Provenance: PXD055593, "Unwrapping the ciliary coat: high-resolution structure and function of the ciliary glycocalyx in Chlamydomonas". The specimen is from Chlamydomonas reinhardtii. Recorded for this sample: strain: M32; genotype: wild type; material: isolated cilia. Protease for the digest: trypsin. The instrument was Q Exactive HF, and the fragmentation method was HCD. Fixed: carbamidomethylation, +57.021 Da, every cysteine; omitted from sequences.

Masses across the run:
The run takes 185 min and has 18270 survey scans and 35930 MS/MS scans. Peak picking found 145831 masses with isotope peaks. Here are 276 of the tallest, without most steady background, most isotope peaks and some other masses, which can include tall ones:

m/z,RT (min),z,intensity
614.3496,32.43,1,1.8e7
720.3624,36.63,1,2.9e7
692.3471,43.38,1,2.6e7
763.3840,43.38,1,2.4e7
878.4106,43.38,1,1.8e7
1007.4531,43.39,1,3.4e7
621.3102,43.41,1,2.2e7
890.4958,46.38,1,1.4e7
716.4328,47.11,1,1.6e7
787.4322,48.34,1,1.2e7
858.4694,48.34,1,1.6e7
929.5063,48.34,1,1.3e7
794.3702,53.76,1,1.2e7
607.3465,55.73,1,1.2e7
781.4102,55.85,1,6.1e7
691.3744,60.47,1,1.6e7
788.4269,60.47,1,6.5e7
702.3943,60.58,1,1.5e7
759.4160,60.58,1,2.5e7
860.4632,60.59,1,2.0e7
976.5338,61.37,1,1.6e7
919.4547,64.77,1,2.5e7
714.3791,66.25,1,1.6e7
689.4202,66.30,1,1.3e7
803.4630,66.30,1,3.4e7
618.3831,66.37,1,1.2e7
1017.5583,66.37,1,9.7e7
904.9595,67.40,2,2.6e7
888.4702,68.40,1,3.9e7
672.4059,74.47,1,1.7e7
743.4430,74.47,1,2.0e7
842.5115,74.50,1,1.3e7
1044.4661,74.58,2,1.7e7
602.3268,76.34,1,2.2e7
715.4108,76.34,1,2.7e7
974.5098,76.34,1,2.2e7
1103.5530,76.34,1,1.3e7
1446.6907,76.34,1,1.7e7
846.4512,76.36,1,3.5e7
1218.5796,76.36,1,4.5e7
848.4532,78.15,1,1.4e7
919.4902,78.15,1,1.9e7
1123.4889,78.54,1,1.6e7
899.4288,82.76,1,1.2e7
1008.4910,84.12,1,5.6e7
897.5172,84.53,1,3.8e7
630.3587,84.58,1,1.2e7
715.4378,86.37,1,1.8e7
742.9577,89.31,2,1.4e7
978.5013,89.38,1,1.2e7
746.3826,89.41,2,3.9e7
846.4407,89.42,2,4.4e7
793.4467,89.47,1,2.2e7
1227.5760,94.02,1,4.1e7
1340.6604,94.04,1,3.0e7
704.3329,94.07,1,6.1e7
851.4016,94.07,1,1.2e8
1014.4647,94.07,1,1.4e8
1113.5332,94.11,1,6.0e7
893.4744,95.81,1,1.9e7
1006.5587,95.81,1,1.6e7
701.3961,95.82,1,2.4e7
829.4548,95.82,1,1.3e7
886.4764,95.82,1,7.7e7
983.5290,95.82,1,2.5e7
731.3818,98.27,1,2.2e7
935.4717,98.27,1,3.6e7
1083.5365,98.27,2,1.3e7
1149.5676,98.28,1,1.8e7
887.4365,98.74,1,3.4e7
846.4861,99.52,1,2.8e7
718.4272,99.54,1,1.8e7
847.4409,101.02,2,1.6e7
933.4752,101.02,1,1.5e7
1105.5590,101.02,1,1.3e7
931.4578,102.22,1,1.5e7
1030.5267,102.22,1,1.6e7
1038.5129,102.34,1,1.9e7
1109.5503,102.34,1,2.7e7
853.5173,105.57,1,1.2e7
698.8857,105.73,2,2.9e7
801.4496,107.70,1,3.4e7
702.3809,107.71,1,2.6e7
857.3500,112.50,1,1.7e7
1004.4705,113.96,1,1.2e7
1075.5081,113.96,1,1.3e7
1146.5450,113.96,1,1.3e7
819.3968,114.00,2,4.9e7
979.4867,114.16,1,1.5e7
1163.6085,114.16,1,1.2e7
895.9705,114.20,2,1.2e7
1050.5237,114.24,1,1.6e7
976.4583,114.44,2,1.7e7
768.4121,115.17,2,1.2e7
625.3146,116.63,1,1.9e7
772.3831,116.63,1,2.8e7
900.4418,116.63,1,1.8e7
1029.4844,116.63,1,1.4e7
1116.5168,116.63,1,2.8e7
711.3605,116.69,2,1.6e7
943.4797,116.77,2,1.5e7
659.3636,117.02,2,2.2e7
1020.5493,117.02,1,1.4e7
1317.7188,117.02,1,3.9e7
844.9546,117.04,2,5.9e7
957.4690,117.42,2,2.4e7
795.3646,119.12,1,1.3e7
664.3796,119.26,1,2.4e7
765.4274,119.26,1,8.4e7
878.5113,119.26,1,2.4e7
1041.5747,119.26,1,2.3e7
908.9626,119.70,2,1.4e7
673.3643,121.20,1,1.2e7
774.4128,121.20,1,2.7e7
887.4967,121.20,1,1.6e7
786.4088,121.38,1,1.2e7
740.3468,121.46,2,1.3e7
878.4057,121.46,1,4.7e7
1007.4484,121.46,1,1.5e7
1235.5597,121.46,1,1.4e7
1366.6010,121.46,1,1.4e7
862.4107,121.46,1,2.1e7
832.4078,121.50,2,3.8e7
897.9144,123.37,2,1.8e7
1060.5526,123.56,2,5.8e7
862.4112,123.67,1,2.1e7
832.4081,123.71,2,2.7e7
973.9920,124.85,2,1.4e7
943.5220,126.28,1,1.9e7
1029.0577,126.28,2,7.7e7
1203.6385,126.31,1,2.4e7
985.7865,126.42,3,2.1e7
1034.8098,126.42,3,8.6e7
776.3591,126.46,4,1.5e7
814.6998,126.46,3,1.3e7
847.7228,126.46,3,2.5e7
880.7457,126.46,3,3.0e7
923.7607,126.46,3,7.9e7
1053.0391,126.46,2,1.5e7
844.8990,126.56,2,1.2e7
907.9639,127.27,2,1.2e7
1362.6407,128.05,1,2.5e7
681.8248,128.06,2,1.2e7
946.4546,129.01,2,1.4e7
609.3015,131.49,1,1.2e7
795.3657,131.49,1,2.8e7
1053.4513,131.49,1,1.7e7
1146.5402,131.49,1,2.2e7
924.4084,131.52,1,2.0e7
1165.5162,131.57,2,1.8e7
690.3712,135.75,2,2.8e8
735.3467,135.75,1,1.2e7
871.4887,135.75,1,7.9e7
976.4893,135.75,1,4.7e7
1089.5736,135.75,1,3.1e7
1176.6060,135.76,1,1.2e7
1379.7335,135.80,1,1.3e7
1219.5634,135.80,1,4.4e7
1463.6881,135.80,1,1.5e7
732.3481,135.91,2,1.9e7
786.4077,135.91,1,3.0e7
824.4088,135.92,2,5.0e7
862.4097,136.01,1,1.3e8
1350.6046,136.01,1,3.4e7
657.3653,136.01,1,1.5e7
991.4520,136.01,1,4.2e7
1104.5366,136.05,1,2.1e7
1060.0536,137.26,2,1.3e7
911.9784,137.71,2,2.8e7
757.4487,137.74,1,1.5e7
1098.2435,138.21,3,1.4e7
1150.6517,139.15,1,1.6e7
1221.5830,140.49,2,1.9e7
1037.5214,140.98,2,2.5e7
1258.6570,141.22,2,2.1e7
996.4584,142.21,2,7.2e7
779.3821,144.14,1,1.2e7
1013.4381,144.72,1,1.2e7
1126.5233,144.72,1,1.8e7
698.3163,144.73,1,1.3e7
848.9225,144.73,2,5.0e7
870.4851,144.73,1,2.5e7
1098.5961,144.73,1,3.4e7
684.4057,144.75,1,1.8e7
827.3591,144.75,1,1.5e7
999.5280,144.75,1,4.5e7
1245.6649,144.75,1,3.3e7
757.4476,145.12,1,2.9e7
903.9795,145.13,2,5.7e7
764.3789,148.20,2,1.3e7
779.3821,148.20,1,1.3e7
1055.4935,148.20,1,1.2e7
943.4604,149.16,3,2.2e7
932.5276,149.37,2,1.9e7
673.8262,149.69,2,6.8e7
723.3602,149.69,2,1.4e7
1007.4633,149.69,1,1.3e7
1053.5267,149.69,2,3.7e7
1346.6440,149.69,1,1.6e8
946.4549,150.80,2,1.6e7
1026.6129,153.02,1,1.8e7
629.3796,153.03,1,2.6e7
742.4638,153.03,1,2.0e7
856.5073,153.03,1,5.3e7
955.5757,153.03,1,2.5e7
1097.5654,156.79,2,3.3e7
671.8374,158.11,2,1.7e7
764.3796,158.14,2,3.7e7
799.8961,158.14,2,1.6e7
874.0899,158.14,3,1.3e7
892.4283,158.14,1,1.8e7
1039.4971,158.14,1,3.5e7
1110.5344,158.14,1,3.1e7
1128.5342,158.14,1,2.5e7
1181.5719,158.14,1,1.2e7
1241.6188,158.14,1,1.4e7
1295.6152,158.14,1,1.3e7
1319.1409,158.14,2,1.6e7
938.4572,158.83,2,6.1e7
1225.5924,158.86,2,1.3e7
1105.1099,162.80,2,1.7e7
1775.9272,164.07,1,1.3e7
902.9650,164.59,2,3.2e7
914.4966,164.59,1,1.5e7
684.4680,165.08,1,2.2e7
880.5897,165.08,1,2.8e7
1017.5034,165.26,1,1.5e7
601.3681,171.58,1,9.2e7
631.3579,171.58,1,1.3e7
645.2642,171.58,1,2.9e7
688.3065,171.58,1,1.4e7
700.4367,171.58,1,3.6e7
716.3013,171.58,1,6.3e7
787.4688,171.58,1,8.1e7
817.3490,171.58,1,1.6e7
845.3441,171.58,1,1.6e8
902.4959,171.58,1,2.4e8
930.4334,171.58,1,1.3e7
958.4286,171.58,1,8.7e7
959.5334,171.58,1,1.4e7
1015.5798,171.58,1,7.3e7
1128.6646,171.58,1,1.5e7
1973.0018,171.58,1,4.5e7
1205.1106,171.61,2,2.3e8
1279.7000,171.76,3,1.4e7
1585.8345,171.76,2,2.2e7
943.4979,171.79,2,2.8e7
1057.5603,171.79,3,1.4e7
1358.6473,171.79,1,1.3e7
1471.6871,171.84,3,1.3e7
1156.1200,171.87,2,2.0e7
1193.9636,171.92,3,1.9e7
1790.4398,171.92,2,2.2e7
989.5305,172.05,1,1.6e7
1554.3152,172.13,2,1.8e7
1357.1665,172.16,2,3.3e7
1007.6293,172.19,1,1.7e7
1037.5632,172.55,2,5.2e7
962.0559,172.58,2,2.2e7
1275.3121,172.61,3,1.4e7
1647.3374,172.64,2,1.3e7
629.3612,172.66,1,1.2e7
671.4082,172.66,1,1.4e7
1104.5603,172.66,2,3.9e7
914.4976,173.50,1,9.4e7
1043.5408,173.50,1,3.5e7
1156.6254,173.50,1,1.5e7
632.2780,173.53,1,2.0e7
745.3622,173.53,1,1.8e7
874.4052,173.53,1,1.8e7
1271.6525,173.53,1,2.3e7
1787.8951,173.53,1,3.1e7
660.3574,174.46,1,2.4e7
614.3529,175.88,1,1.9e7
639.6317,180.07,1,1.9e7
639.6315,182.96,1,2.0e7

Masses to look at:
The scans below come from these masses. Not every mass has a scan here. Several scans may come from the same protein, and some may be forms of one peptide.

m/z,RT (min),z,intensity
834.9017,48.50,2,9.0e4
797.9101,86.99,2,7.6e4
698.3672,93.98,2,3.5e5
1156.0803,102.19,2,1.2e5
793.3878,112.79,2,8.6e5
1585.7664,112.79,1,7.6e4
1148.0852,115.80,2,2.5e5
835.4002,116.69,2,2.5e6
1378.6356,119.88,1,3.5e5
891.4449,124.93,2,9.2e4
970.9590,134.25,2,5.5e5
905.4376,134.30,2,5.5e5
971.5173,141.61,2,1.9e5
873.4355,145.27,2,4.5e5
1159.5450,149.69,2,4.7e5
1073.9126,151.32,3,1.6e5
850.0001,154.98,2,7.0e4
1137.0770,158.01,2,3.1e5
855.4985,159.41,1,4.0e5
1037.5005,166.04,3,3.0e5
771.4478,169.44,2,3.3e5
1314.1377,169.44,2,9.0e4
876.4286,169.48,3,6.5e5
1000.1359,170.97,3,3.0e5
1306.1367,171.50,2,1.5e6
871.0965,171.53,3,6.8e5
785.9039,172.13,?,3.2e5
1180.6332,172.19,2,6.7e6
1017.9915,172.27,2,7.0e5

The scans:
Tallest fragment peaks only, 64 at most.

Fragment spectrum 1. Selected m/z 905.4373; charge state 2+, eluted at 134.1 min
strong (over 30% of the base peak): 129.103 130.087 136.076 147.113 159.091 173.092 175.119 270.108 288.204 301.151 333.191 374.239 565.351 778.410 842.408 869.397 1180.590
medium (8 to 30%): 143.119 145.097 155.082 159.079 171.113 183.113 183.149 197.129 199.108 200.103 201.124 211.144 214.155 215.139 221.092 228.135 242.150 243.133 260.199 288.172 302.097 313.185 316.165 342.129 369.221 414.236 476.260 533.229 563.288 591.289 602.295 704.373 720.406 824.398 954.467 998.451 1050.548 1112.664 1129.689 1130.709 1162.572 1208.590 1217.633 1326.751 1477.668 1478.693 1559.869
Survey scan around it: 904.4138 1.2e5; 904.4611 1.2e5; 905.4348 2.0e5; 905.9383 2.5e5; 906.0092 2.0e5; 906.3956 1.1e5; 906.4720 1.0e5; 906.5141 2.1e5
Ion assignments: 147.113 is y_1 +K, 333.191 is y_2 +W, 602.295 is y_5 +PGD, 243.133 is b_2 +EL, 869.397 is b_7, 998.451 is b_8 +E, 1208.590 is b_10 +PL, 1477.668 is b_13 +PGD, 129.103 is y_1-H2O, 130.087 is y_1-NH3, 316.165 is y_2-NH3, 215.139 is a_2, 1180.590 is a_10, 159.091 is immonium W
Call: ELERPEDEPLPGDWK (confidence 0.80)

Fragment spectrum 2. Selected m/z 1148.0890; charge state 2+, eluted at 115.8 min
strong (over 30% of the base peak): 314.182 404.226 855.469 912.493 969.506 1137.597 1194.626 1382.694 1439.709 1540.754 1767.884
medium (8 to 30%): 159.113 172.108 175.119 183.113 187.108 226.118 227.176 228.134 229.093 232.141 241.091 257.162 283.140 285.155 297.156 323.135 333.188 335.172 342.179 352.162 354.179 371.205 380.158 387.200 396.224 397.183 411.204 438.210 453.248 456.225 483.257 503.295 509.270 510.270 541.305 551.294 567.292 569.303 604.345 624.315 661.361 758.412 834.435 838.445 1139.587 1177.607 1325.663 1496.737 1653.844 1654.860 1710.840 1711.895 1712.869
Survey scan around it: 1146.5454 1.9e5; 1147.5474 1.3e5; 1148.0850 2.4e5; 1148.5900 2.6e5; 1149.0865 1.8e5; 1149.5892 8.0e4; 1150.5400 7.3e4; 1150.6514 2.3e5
Ion assignments: 175.119 is y_1 +R, 232.141 is y_2 +G, 333.188 is y_3 +T, 404.226 is y_4 +A, 503.295 is y_5 +V, 604.345 is y_6 +T, 661.361 is y_7 +G, 758.412 is y_8 +P, 855.469 is y_9 +P, 912.493 is y_10 +G, 969.506 is y_11 +G, 1137.597 is y_13 +PA, 1194.626 is y_14 +G, 1325.663 is y_15 +M, 1382.694 is y_16 +G, 1439.709 is y_17 +G, 1540.754 is y_18 +T, 1653.844 is y_19 +I, 1710.840 is y_20 +G, 1767.884 is y_21 +G, 187.108 is b_2 +SV, 387.200 is y_4-NH3, 1177.607 is y_14-NH3, 226.118 is b_3-H2O, 283.140 is b_4-H2O, 397.183 is b_6-H2O, 510.270 is b_7-H2O, 567.292 is b_8-H2O, 624.315 is b_9-H2O, 838.445 is b_11-H2O, 159.113 is a_2, 228.134 is int. GGL, 229.093 is int. GGGG, 285.155 is int. GGGL, 1654.860 is y_19 13C
Call: SVGGGGLGGITGGMGPAGGPPGTVATGR (confidence 0.99)

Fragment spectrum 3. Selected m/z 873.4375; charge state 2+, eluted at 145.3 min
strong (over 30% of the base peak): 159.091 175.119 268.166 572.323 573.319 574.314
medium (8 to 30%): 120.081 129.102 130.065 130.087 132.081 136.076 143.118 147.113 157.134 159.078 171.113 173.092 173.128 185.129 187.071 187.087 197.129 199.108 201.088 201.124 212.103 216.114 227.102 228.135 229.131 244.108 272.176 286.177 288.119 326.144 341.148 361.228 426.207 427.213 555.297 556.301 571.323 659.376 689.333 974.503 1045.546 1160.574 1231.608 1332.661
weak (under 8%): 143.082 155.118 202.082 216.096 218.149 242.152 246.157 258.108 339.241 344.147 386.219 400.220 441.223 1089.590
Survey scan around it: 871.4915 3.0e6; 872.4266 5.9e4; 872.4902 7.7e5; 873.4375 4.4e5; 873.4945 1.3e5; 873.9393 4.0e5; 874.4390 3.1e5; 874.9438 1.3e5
Ion assignments: 175.119 is y_1 +R, 246.157 is y_2 +A, 574.314 is y_5 +AAW, 689.333 is y_6 +D, 974.503 is y_9 +TAL, 1045.546 is y_10 +A, 1160.574 is y_11 +D, 1231.608 is y_12 +A, 1332.661 is y_13 +T, 171.113 is b_2 +VA, 228.135 is b_3 +G, 229.131 is y_2-NH3, 143.118 is a_2, 258.108 is int. ADA, 268.166 is int. TAL-H2O, 286.177 is int. TAL, 288.119 is int. TAD, 159.091 is immonium W
Call: VAGWTADATALDAAWAR (confidence 0.99)

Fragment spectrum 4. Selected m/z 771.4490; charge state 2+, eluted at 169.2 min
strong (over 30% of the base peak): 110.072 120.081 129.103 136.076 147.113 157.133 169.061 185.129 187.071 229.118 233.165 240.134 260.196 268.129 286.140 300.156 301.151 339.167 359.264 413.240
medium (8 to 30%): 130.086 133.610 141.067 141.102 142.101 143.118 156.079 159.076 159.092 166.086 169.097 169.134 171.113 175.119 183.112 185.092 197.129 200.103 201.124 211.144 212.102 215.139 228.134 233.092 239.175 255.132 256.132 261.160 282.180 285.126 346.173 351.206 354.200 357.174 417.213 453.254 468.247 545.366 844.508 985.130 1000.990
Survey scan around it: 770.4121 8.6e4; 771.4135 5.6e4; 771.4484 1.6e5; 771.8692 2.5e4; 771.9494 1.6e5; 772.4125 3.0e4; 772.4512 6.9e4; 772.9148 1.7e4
Ion assignments: 147.113 is y_1 +K, 260.196 is y_2 +L, 359.264 is y_3 +V, 545.366 is y_5 +SV, 844.508 is y_8 +ALD, 187.071 is b_2 +EG, 286.140 is b_3 +V, 357.174 is b_4 +A, 129.103 is y_1-H2O, 130.086 is y_1-NH3, 169.061 is b_2-H2O, 268.129 is b_3-H2O, 339.167 is b_4-H2O, 159.076 is a_2, 228.134 is int. GVA, 300.156 is int. ALD, 413.240 is int. ALDI
Call: EGVALDIALDSVVLK (confidence 0.99)

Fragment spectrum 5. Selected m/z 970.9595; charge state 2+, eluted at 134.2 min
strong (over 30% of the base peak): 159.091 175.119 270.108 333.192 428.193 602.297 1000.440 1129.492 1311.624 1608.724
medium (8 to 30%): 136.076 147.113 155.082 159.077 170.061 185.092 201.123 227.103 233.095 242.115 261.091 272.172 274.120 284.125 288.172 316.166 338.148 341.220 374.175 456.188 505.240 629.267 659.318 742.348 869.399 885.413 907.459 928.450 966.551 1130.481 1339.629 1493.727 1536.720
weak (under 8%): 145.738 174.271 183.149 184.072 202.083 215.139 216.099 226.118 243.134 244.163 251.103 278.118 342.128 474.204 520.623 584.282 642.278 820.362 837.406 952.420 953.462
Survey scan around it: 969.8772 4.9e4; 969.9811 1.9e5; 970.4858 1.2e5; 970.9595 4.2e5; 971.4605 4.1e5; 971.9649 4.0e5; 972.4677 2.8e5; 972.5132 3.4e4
Ion assignments: 147.113 is y_1 +K, 333.192 is y_2 +W, 505.240 is y_4 +GD, 602.297 is y_5 +P, 261.091 is b_2 +ME, 374.175 is b_3 +L, 659.318 is b_5 +ER, 885.413 is b_7 +PE, 1000.440 is b_8 +D, 1129.492 is b_9 +E, 1339.629 is b_11 +PL, 1608.724 is b_14 +PGD, 316.166 is y_2-NH3, 584.282 is y_5-H2O, 233.095 is a_2, 1311.624 is a_11, 155.082 is int. PG, 215.139 is int. EL-CO, 227.103 is int. PE, 243.134 is int. EL, 270.108 is int. PGD, 342.128 is int. PED, 456.188 is int. PGDW, 159.091 is immonium W
Call: MELERPEDEPLPGDWK (confidence 0.99)

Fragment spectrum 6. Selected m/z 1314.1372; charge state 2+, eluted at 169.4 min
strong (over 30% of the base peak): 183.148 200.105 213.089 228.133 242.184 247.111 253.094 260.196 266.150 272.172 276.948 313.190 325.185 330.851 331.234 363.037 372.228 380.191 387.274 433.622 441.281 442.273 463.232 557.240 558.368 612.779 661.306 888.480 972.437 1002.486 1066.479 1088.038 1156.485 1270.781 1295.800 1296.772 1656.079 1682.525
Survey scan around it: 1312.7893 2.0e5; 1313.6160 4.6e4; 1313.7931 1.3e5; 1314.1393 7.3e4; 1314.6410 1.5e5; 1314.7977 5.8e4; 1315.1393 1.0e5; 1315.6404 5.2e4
Ion assignments: 260.196 is y_2 +LK, 331.234 is y_3 +A, 558.368 is y_5 +VQ, 888.480 is y_8 +WGS, 247.111 is b_2 +VM[+15.9949], 1066.479 is b_10, 441.281 is y_4-H2O, 442.273 is y_4-NH3, 313.190 is int. QAL, 325.185 is int. NPL, 463.232 is int. PLHD
Call: VM[+15.9949]GADNPLHDWVSDSVWGSVQALK (confidence 0.90)

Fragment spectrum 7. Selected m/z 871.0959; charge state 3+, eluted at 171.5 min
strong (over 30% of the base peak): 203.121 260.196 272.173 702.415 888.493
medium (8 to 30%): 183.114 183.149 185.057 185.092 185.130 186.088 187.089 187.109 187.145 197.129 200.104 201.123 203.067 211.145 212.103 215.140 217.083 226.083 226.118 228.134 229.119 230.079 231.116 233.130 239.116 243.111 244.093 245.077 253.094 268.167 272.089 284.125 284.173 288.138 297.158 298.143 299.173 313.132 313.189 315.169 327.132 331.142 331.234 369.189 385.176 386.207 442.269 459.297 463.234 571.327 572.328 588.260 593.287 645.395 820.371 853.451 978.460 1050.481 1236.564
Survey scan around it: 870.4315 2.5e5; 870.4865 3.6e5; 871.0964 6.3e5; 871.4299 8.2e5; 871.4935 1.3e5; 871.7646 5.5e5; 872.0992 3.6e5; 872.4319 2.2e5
Compared with scan 6, this peptide measures about 15.99 Da lighter. The peaks in common include that scan's y_2, y_3 and y_8. Moved by the same mass: scan 6's b_2 to 231.116, b_10 to 1050.481.
Ion assignments: 260.196 is y_2 +LK, 331.234 is y_3 +A, 459.297 is y_4 +Q, 645.395 is y_6 +SV, 702.415 is y_7 +G, 888.493 is y_8 +W, 231.116 is b_2 +VM, 288.138 is b_3 +G, 1050.481 is b_10, 1236.564 is b_11 +W, 442.269 is y_4-NH3, 203.121 is a_2, 244.093 is int. GAD, 297.158 is int. SVQ-H2O, 299.173 is int. VQA, 313.132 is int. WGS-H2O, 313.189 is int. QAL, 315.169 is int. SVQ, 327.132 is int. DNP, 331.142 is int. WGS, 386.207 is int. SVQA, 463.234 is int. PLHD
Call: VMGADNPLHDWVSDSVWGSVQALK (confidence 0.90)

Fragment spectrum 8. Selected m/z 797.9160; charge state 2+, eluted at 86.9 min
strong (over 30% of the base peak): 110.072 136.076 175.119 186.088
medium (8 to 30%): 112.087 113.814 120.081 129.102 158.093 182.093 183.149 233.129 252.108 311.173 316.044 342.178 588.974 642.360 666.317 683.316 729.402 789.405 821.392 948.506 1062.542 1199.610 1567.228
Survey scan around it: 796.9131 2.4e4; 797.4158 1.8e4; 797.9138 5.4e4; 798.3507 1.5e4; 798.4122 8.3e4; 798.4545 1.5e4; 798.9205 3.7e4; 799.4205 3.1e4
Ion assignments: 175.119 is y_1 +R, 948.506 is y_9, 1062.542 is y_10 +N, 1199.610 is y_11 +H, 186.088 is b_2 +AN, 158.093 is a_2, 789.405 is prec-NH3 2+, 110.072 is immonium H, 112.087 is immonium R-NH3
Call: ANPLHNALMNSSAVR (confidence 0.90)

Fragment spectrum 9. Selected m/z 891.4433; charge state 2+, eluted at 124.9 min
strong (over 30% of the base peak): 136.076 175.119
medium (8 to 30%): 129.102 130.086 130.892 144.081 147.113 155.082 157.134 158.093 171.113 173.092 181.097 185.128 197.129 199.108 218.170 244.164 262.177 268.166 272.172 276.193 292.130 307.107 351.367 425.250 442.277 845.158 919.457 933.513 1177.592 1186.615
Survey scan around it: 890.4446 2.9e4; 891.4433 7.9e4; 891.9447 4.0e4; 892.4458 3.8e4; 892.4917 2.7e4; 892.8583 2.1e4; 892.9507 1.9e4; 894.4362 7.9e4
Ion assignments: 175.119 is y_1 +R, 442.277 is y_4 +PGL, 933.513 is y_9, 1177.592 is y_11 +ED, 292.130 is b_2 +YQ, 158.093 is y_1-NH3, 425.250 is y_4-NH3, 155.082 is int. PG, 157.134 is int. AI-CO, 171.113 is int. GL, 185.128 is int. AI, 268.166 is int. LPG, 136.076 is immonium Y
Call: YQEAIEDYGSALPGLR (confidence 0.80)

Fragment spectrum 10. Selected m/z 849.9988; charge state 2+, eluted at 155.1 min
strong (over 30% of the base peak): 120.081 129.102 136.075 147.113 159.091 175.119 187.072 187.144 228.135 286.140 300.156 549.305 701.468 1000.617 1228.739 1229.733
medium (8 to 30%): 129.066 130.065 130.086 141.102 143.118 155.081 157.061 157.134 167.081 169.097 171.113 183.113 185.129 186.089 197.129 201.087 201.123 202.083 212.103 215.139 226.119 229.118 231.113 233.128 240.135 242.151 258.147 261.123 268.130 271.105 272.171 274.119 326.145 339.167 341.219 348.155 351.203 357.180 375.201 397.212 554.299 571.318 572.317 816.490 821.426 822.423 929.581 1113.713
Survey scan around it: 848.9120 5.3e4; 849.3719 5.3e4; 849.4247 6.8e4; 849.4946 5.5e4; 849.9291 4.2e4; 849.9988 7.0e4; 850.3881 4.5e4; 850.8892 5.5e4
Ion assignments: 175.119 is y_1 +R, 701.468 is y_6, 816.490 is y_7 +D, 929.581 is y_8 +L, 1000.617 is y_9 +A, 1113.713 is y_10 +I, 1228.739 is y_11 +D, 187.072 is b_2 +EG, 286.140 is b_3 +V, 357.180 is b_4 +A, 268.130 is b_3-H2O, 339.167 is b_4-H2O, 258.147 is a_3, 228.135 is int. GVA, 300.156 is int. ALD, 341.219 is int. GVAL, 1229.733 is y_11 13C
Call: EGVALDIALDSVVLKR via the M+1 peak (confidence 0.99)

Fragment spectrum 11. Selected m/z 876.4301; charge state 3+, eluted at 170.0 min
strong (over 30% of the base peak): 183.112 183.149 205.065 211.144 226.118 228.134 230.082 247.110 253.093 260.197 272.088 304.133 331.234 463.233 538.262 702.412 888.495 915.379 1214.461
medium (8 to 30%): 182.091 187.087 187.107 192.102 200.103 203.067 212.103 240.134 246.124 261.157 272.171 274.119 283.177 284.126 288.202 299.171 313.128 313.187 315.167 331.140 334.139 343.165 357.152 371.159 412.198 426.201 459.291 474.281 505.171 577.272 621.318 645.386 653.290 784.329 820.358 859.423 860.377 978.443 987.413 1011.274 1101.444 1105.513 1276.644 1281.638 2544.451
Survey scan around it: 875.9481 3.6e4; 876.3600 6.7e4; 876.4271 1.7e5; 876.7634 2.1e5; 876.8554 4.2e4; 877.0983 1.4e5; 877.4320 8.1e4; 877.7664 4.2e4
Same neutral mass as scan 6, in a different charge state. The peaks in common include that scan's b_2, y_2, y_3 and y_8.
Ion assignments: 260.197 is y_2 +LK, 331.234 is y_3 +A, 459.291 is y_4 +Q, 645.386 is y_6 +SV, 702.412 is y_7 +G, 888.495 is y_8 +W, 1276.644 is y_12, 247.110 is b_2 +VM[+15.9949], 304.133 is b_3 +G, 183.112 is b_2-CH4SO, 240.134 is b_3-CH4SO, 357.152 is b_4-H2O, 299.171 is int. VQA, 313.128 is int. WGS-H2O, 313.187 is int. QAL, 315.167 is int. SVQ, 331.140 is int. WGS
Call: VM[+15.9949]GADNPLHDWVSDSVWGSVQALK (confidence 0.90)

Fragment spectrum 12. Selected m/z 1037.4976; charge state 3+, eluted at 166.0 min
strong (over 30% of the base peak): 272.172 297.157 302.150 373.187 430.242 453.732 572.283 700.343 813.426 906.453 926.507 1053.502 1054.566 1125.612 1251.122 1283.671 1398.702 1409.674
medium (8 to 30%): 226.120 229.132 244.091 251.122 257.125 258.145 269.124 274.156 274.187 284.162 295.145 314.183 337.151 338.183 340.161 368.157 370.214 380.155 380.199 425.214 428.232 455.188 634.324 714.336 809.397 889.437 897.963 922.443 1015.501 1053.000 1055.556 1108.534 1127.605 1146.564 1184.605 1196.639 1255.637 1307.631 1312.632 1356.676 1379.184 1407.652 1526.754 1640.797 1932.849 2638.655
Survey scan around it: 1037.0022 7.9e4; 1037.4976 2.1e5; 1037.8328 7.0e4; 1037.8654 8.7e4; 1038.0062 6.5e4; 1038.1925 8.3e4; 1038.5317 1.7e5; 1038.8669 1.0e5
Ion assignments: 809.397 is y_7, 906.453 is y_8 +P, 453.732 is y_8 2+, 1108.534 is y_10 +AM, 1312.632 is y_12 +GF, 1409.674 is y_13 +P, 634.324 is b_5, 1146.564 is b_10, 889.437 is y_8-NH3, 274.156 is b_2-H2O, 1015.501 is b_9-NH3, 302.150 is int. FPG, 373.187 is int. PGFA
Call: KYVNEGLLDNMEFFPGFAMPPNTANHR via the M+1 peak (confidence 0.50); KYVNEGLLDN[+0.9840]MEFFPGFAMPPNTANHR (confidence 0.30); KYVN[+0.9840]EGLLDNMEFFPGFAMPPNTANHR (confidence 0.05)

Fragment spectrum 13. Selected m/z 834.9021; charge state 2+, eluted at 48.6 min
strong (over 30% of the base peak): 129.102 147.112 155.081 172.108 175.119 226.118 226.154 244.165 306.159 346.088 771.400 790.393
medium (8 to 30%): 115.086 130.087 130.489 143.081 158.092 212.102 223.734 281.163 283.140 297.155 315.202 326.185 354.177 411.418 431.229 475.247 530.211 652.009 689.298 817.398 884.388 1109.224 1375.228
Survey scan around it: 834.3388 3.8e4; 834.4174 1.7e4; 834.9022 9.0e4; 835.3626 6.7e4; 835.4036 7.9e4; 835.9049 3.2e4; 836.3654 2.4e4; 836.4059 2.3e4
Ion assignments: -
Call: no reliable match

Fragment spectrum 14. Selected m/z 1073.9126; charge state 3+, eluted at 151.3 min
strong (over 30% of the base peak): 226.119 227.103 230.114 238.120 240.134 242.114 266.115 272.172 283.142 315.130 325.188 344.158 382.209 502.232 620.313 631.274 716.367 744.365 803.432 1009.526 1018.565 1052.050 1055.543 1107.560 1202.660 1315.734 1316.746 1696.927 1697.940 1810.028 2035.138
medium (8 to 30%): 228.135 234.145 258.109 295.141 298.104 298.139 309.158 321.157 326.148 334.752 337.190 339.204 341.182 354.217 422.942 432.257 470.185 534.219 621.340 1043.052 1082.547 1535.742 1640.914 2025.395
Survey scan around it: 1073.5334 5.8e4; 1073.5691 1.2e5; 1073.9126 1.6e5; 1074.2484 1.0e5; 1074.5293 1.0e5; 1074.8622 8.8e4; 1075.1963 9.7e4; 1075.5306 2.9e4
Ion assignments: 272.172 is y_2 +PR, 803.432 is y_7, 1202.660 is y_11, 1315.734 is y_12 +I, 1696.927 is y_16, 1810.028 is y_17 +L, 2035.138 is y_20 +PGA, 344.158 is b_4, 228.135 is y_4-NH3 2+, 326.148 is b_4-H2O, 226.119 is int. PGA, 242.114 is int. PGS, 283.142 is int. QGP, 325.188 is int. PQV, 339.204 is int. LPGA, 382.209 is int. GPQV, 502.232 is int. PPGSY, 534.219 is int. PGSYE, 631.274 is int. PPGSYE, 1316.746 is y_12 13C, 1697.940 is y_16 13C
Call: GTQGPPPGSYELPGALGPQVIKPSSPSFSLPR via the M+1 peak (confidence 0.90)

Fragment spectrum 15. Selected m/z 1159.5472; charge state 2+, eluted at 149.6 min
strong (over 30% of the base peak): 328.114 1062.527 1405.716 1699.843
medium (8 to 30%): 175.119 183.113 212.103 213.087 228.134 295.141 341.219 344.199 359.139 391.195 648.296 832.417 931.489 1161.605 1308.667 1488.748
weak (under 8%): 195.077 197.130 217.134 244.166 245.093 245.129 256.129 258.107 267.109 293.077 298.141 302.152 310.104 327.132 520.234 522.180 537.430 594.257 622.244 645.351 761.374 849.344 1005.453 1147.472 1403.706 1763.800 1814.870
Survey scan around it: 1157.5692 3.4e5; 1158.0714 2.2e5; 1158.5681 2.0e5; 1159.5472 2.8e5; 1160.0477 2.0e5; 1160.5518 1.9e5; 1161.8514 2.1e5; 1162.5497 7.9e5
Ion assignments: 175.119 is y_1 +R, 391.195 is y_3 +SE, 520.234 is y_4 +E, 648.296 is y_5 +Q, 761.374 is y_6 +I, 832.417 is y_7 +A, 931.489 is y_8 +V, 1062.527 is y_9 +M, 1161.605 is y_10 +V, 1308.667 is y_11 +F, 1405.716 is y_12 +P, 228.134 is b_2 +IN, 1488.748 is y_13-CH4SO, 1699.843 is y_15-CH4SO, 1814.870 is y_16-CH4SO, 212.103 is int. NP, 213.087 is int. PD, 217.134 is int. PF-CO, 245.129 is int. PF, 258.107 is int. QE, 302.152 is int. MVA, 327.132 is int. NPD, 328.114 is int. PDD, 344.199 is int. PFV, 359.139 is int. PNM[+15.9949]
Call: INPDDPNM[+15.9949]PFVMVAIQESER (confidence 0.99)

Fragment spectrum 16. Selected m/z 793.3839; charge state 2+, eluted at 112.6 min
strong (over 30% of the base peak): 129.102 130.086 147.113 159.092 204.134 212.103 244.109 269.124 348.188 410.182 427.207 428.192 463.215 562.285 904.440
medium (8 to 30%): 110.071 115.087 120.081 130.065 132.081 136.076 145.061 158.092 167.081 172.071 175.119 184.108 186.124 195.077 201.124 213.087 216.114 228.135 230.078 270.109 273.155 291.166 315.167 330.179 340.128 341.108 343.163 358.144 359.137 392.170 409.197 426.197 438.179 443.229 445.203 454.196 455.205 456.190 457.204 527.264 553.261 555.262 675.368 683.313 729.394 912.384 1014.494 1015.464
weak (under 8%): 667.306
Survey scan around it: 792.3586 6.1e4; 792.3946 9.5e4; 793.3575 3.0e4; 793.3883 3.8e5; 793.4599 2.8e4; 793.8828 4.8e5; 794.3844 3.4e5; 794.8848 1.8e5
Ion assignments: 147.113 is y_1 +K, 204.134 is y_2 +G, 291.166 is y_3 +S, 348.188 is y_4 +G, 463.215 is y_5 +D, 562.285 is y_6 +V, 675.368 is y_7 +I, 904.440 is y_10 +GGD, 212.103 is b_2 +PN, 269.124 is b_3 +G, 455.205 is b_4 +W, 129.102 is y_1-H2O, 130.086 is y_1-NH3, 186.124 is y_2-H2O, 273.155 is y_3-H2O, 330.179 is y_4-H2O, 445.203 is y_5-H2O, 1014.494 is y_11-H2O, 1015.464 is y_11-NH3, 195.077 is b_2-NH3, 438.179 is b_4-NH3, 184.108 is a_2, 427.207 is a_4, 145.061 is int. GS, 172.071 is int. NG, 216.114 is int. GW-CO, 228.135 is int. VQ, 230.078 is int. GGD, 244.109 is int. GW, 343.163 is int. GGDI, 159.092 is immonium W
Call: PNGWVQGGDIVDGSGK (confidence 0.99)

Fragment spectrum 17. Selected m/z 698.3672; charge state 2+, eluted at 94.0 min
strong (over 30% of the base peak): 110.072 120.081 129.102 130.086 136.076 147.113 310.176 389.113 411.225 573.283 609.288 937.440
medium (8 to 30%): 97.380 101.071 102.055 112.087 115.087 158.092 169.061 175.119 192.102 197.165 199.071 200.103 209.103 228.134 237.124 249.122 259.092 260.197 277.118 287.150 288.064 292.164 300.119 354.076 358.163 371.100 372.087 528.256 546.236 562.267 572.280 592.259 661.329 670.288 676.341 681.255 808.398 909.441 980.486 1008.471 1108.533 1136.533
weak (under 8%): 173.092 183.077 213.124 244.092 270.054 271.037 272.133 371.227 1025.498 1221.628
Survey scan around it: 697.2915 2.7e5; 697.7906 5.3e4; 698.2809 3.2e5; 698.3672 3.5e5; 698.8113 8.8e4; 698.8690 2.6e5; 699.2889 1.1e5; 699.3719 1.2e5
Ion assignments: 147.113 is y_1 +K, 260.197 is y_2 +L, 562.267 is b_4, 661.329 is b_5 +V, 808.398 is b_6 +F, 937.440 is b_7 +E, 1008.471 is b_8 +A, 1136.533 is b_9 +Q, 129.102 is y_1-H2O, 130.086 is y_1-NH3, 371.227 is y_3-NH3, 287.150 is b_2-NH3, 909.441 is a_7, 980.486 is a_8, 358.163 is int. EEV, 101.071 is immonium Q, 102.055 is immonium E, 112.087 is immonium R-NH3, 120.081 is immonium F
Call: FREEVFEAQLK (confidence 0.99)

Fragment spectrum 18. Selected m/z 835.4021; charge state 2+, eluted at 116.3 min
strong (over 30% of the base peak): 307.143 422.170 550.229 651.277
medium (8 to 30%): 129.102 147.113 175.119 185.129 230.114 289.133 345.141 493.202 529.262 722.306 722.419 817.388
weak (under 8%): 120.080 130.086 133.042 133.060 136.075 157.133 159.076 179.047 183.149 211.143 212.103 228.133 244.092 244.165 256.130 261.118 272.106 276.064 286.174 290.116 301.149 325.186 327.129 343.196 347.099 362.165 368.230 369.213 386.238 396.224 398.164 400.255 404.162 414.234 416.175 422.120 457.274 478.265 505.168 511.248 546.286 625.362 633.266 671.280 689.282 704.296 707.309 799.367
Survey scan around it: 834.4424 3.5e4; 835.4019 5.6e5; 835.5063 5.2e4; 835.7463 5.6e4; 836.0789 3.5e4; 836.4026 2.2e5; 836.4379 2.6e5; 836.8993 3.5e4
Ion assignments: -
Call: none found

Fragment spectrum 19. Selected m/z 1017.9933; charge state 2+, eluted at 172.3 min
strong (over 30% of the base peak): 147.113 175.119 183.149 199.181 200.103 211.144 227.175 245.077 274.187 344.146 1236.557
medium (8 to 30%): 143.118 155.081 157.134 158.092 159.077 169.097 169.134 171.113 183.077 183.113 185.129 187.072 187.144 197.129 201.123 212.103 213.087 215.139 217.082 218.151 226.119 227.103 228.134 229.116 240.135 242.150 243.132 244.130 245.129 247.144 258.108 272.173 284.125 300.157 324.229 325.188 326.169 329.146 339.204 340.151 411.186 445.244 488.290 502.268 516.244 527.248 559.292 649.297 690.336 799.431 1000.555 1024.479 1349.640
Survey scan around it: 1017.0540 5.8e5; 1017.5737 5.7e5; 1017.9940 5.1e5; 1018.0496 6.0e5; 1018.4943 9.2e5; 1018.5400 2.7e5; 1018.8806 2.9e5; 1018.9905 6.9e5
Ion assignments: 175.119 is y_1 +R, 274.187 is y_2 +V, 649.297 is y_5 +MED, 1024.479 is y_8 +IFD, 1236.557 is y_10 +PD, 1349.640 is y_11 +L, 245.077 is b_2 +DE, 344.146 is b_3 +V, 158.092 is y_1-NH3, 217.082 is a_2, 326.169 is int. LPD
Call: DEVVDKLPDIFDMEDVR (confidence 0.99)

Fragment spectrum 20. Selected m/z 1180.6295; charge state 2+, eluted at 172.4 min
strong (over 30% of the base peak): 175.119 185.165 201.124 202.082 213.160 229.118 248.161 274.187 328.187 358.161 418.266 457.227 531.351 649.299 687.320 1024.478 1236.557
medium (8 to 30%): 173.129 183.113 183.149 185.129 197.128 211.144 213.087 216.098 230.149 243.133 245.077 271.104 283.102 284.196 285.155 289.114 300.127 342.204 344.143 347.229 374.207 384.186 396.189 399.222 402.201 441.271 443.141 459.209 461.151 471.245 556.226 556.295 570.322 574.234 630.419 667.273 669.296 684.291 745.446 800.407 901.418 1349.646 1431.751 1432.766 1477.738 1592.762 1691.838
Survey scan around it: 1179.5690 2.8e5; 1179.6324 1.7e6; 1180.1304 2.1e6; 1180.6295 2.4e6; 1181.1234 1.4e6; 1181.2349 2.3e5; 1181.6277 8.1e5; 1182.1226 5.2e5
Against scan 19, this peptide measures about 325.27 Da heavier. Recurring here: that scan's y_1, y_2, y_5, y_8, y_10 and y_11.
Ion assignments: 175.119 is y_1 +R, 274.187 is y_2 +V, 649.299 is y_5 +MED, 1024.478 is y_8 +IFD, 1236.557 is y_10 +PD, 1349.646 is y_11 +L, 1477.738 is y_12 +K, 1592.762 is y_13 +D, 1691.838 is y_14 +V, 213.160 is b_2 +LV, 441.271 is b_4 +LD, 185.165 is a_2, 328.187 is int. VLD, 344.143 is int. DEV, 358.161 is int. LDE, 457.227 is int. VLDE
Call: LVLDEVVDKLPDIFDMEDVR (confidence 0.90)
Further peaks fit a co-eluting peptide: LSNSQGNLLDDTELIDVLAVTK (2+), giving 201.124 is b_2, 248.161 is y_2, 347.229 is y_3, 402.201 is b_4, 418.266 is y_4, 531.351 is y_5, 630.419 is y_6, 745.446 is y_7, 1431.751 is y_13

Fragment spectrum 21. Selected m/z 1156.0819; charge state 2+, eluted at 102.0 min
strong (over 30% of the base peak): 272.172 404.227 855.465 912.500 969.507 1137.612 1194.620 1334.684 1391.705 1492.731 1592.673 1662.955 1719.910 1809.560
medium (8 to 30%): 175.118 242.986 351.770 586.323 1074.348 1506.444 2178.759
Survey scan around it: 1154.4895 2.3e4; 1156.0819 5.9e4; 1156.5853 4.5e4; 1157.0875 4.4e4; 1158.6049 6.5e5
Against scan 2, this peptide measures about 15.99 Da heavier. Shared peaks include that scan's y_1, y_4, y_9, y_10, y_11, y_13 and y_14.
Ion assignments: 175.118 is y_1 +R, 404.227 is y_4 +ATG, 855.465 is y_9, 912.500 is y_10 +G, 969.507 is y_11 +G, 1137.612 is y_13 +PA, 1194.620 is y_14 +G, 586.323 is y_6-H2O, 1334.684 is y_16-CH4SO, 1391.705 is y_17-CH4SO
Call: SVGGGGLGGITGGM[+15.9949]GPAGGPPGTVATGR (confidence 0.90)

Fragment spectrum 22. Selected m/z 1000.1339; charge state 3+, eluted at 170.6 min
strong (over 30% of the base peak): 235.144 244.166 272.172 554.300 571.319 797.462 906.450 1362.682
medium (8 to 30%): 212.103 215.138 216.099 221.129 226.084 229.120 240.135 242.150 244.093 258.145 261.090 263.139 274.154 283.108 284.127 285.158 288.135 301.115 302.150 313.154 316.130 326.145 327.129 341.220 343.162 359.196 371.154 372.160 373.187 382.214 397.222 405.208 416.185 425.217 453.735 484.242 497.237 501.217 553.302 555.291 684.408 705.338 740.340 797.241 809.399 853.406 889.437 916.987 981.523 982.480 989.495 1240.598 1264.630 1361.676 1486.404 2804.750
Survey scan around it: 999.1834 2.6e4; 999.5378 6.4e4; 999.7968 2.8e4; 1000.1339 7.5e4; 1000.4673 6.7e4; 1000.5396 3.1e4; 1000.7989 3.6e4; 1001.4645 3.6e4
Ion assignments: 809.399 is y_7, 405.208 is y_7 2+, 906.450 is y_8 +P, 453.735 is y_8 2+, 705.338 is y_13 2+, 263.139 is b_2 +YV, 889.437 is y_8-NH3, 235.144 is a_2
Call: YVNEGLLDNM[+15.9949]EFFPGFAMPPNTANHR via the M+1 peak (confidence 0.50)

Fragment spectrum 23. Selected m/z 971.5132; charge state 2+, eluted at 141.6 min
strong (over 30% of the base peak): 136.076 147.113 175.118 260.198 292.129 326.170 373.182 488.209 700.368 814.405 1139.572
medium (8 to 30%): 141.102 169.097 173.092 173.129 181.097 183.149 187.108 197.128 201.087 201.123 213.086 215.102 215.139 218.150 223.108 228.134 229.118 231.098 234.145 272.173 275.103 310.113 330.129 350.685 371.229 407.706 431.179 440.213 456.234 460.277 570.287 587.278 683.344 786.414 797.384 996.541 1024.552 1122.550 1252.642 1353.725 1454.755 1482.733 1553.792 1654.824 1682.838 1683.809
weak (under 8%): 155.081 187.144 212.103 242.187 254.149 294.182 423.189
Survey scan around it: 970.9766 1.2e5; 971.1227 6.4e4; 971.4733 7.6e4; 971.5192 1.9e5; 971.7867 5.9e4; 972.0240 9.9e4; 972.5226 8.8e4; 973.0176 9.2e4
Ion assignments: 147.113 is y_1 +K, 260.198 is y_2 +L, 460.277 is y_4 +AE, 373.182 is b_3 +RTD, 488.209 is b_4 +D, 587.278 is b_5 +V, 700.368 is b_6 +I, 814.405 is b_7 +N, 456.234 is b_8 2+ +P, 1024.552 is b_9 +L, 1139.572 is b_10 +D, 570.287 is b_10 2+, 1252.642 is b_11 +I, 1353.725 is b_12 +T, 1482.733 is b_13 +E, 1553.792 is b_14 +A, 1682.838 is b_15 +E, 242.187 is y_2-H2O, 371.229 is y_3-H2O, 786.414 is y_7-NH3, 683.344 is b_6-NH3, 797.384 is b_7-NH3, 1122.550 is b_10-NH3, 1454.755 is a_13, 1654.824 is a_15, 173.092 is int. EA-CO, 187.108 is int. DV-CO, 187.144 is int. IT-CO, 197.128 is int. IT-H2O, 201.087 is int. EA, 201.123 is int. LD-CO, 212.103 is int. NP, 213.086 is int. TE-H2O, 215.102 is int. DV, 215.139 is int. IT, 228.134 is int. IN, 229.118 is int. LD, 231.098 is int. TE, 326.170 is int. PLD, 330.129 is int. DDV, 431.179 is int. TDDV, 440.213 is int. NPLD
Call: RTDDVINPLDITEAELK (confidence 0.99)

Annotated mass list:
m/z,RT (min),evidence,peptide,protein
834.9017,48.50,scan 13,unknown,-
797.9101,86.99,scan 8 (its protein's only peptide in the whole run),ANPLHNALMNSSAVR,Uncharacterized protein (A0A2K3DNL9) (rests on one peptide)
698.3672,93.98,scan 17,FREEVFEAQLK,ODA4
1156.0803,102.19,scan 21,SVGGGGLGGITGGM[+15.9949]GPAGGPPGTVATGR,UspA domain-containing protein (A0A2K3DZW6)
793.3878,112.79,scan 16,PNGWVQGGDIVDGSGK,Peptidyl-prolyl cis-trans isomerase (A8I2U9)
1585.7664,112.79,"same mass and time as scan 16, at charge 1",PNGWVQGGDIVDGSGK,Peptidyl-prolyl cis-trans isomerase (A8I2U9)
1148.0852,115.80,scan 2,SVGGGGLGGITGGMGPAGGPPGTVATGR,UspA domain-containing protein (A0A2K3DZW6)
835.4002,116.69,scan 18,unknown,-
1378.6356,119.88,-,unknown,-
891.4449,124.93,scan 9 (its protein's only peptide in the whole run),YQEAIEDYGSALPGLR (uncertain),"Uncharacterized protein (A0A2K3DSY9), if the peptide is right (rests on one peptide)"
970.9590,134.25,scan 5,MELERPEDEPLPGDWK,ODA4
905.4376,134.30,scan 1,ELERPEDEPLPGDWK (uncertain),"ODA4, if the peptide is right"
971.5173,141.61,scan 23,RTDDVINPLDITEAELK,UspA domain-containing protein (A0A2K3DZW6)
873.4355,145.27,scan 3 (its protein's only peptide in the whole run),VAGWTADATALDAAWAR,Flagellar associated protein (A0A2K3DDV4) (rests on one peptide)
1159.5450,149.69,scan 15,INPDDPNM[+15.9949]PFVMVAIQESER,ODA4
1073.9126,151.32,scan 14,GTQGPPPGSYELPGALGPQVIKPSSPSFSLPR via the M+1 peak,Uncharacterized protein (A8IEJ6)
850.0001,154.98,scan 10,EGVALDIALDSVVLKR via the M+1 peak,CrCDPK1
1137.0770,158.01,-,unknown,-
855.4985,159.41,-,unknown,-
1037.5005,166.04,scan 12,KYVNEGLLDNMEFFPGFAMPPNTANHR via the M+1 peak (uncertain),ODA4
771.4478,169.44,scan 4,EGVALDIALDSVVLK,CrCDPK1
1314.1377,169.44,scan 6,VM[+15.9949]GADNPLHDWVSDSVWGSVQALK,ODA4
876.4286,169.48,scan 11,VM[+15.9949]GADNPLHDWVSDSVWGSVQALK,ODA4
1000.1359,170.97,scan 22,YVNEGLLDNM[+15.9949]EFFPGFAMPPNTANHR via the M+1 peak (uncertain),"ODA4, if the peptide is right"
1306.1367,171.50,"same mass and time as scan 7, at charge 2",VMGADNPLHDWVSDSVWGSVQALK,ODA4
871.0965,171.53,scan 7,VMGADNPLHDWVSDSVWGSVQALK,ODA4
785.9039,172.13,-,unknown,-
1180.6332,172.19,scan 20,LVLDEVVDKLPDIFDMEDVR,ODA4
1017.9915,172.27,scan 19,DEVVDKLPDIFDMEDVR,ODA4

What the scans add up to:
- Scans 2, 21 and 23: 2 peptides of UspA domain-containing protein (CHLRE_03g211521v5, A0A2K3DZW6). These scans cover residues 21-37 and 176-203 of its 335 residues.
- Scans 4 and 10: 2 peptides of Calcium-dependent protein kinase (CrCDPK1, A8IHF4). These scans cover residues 288-303 of its 484 residues.
- Scans 5, 6, 7, 11, 12, 15, 17, 19 and 20: 7 peptides of Dynein beta chain, flagellar outer arm (ODA4, Q39565). These scans cover residues 3853-3876, 3899-3914, 4213-4239, 4301-4320, 4323-4342 and 4538-4548 of its 4568 residues. Scans 1 and 22 may belong here too.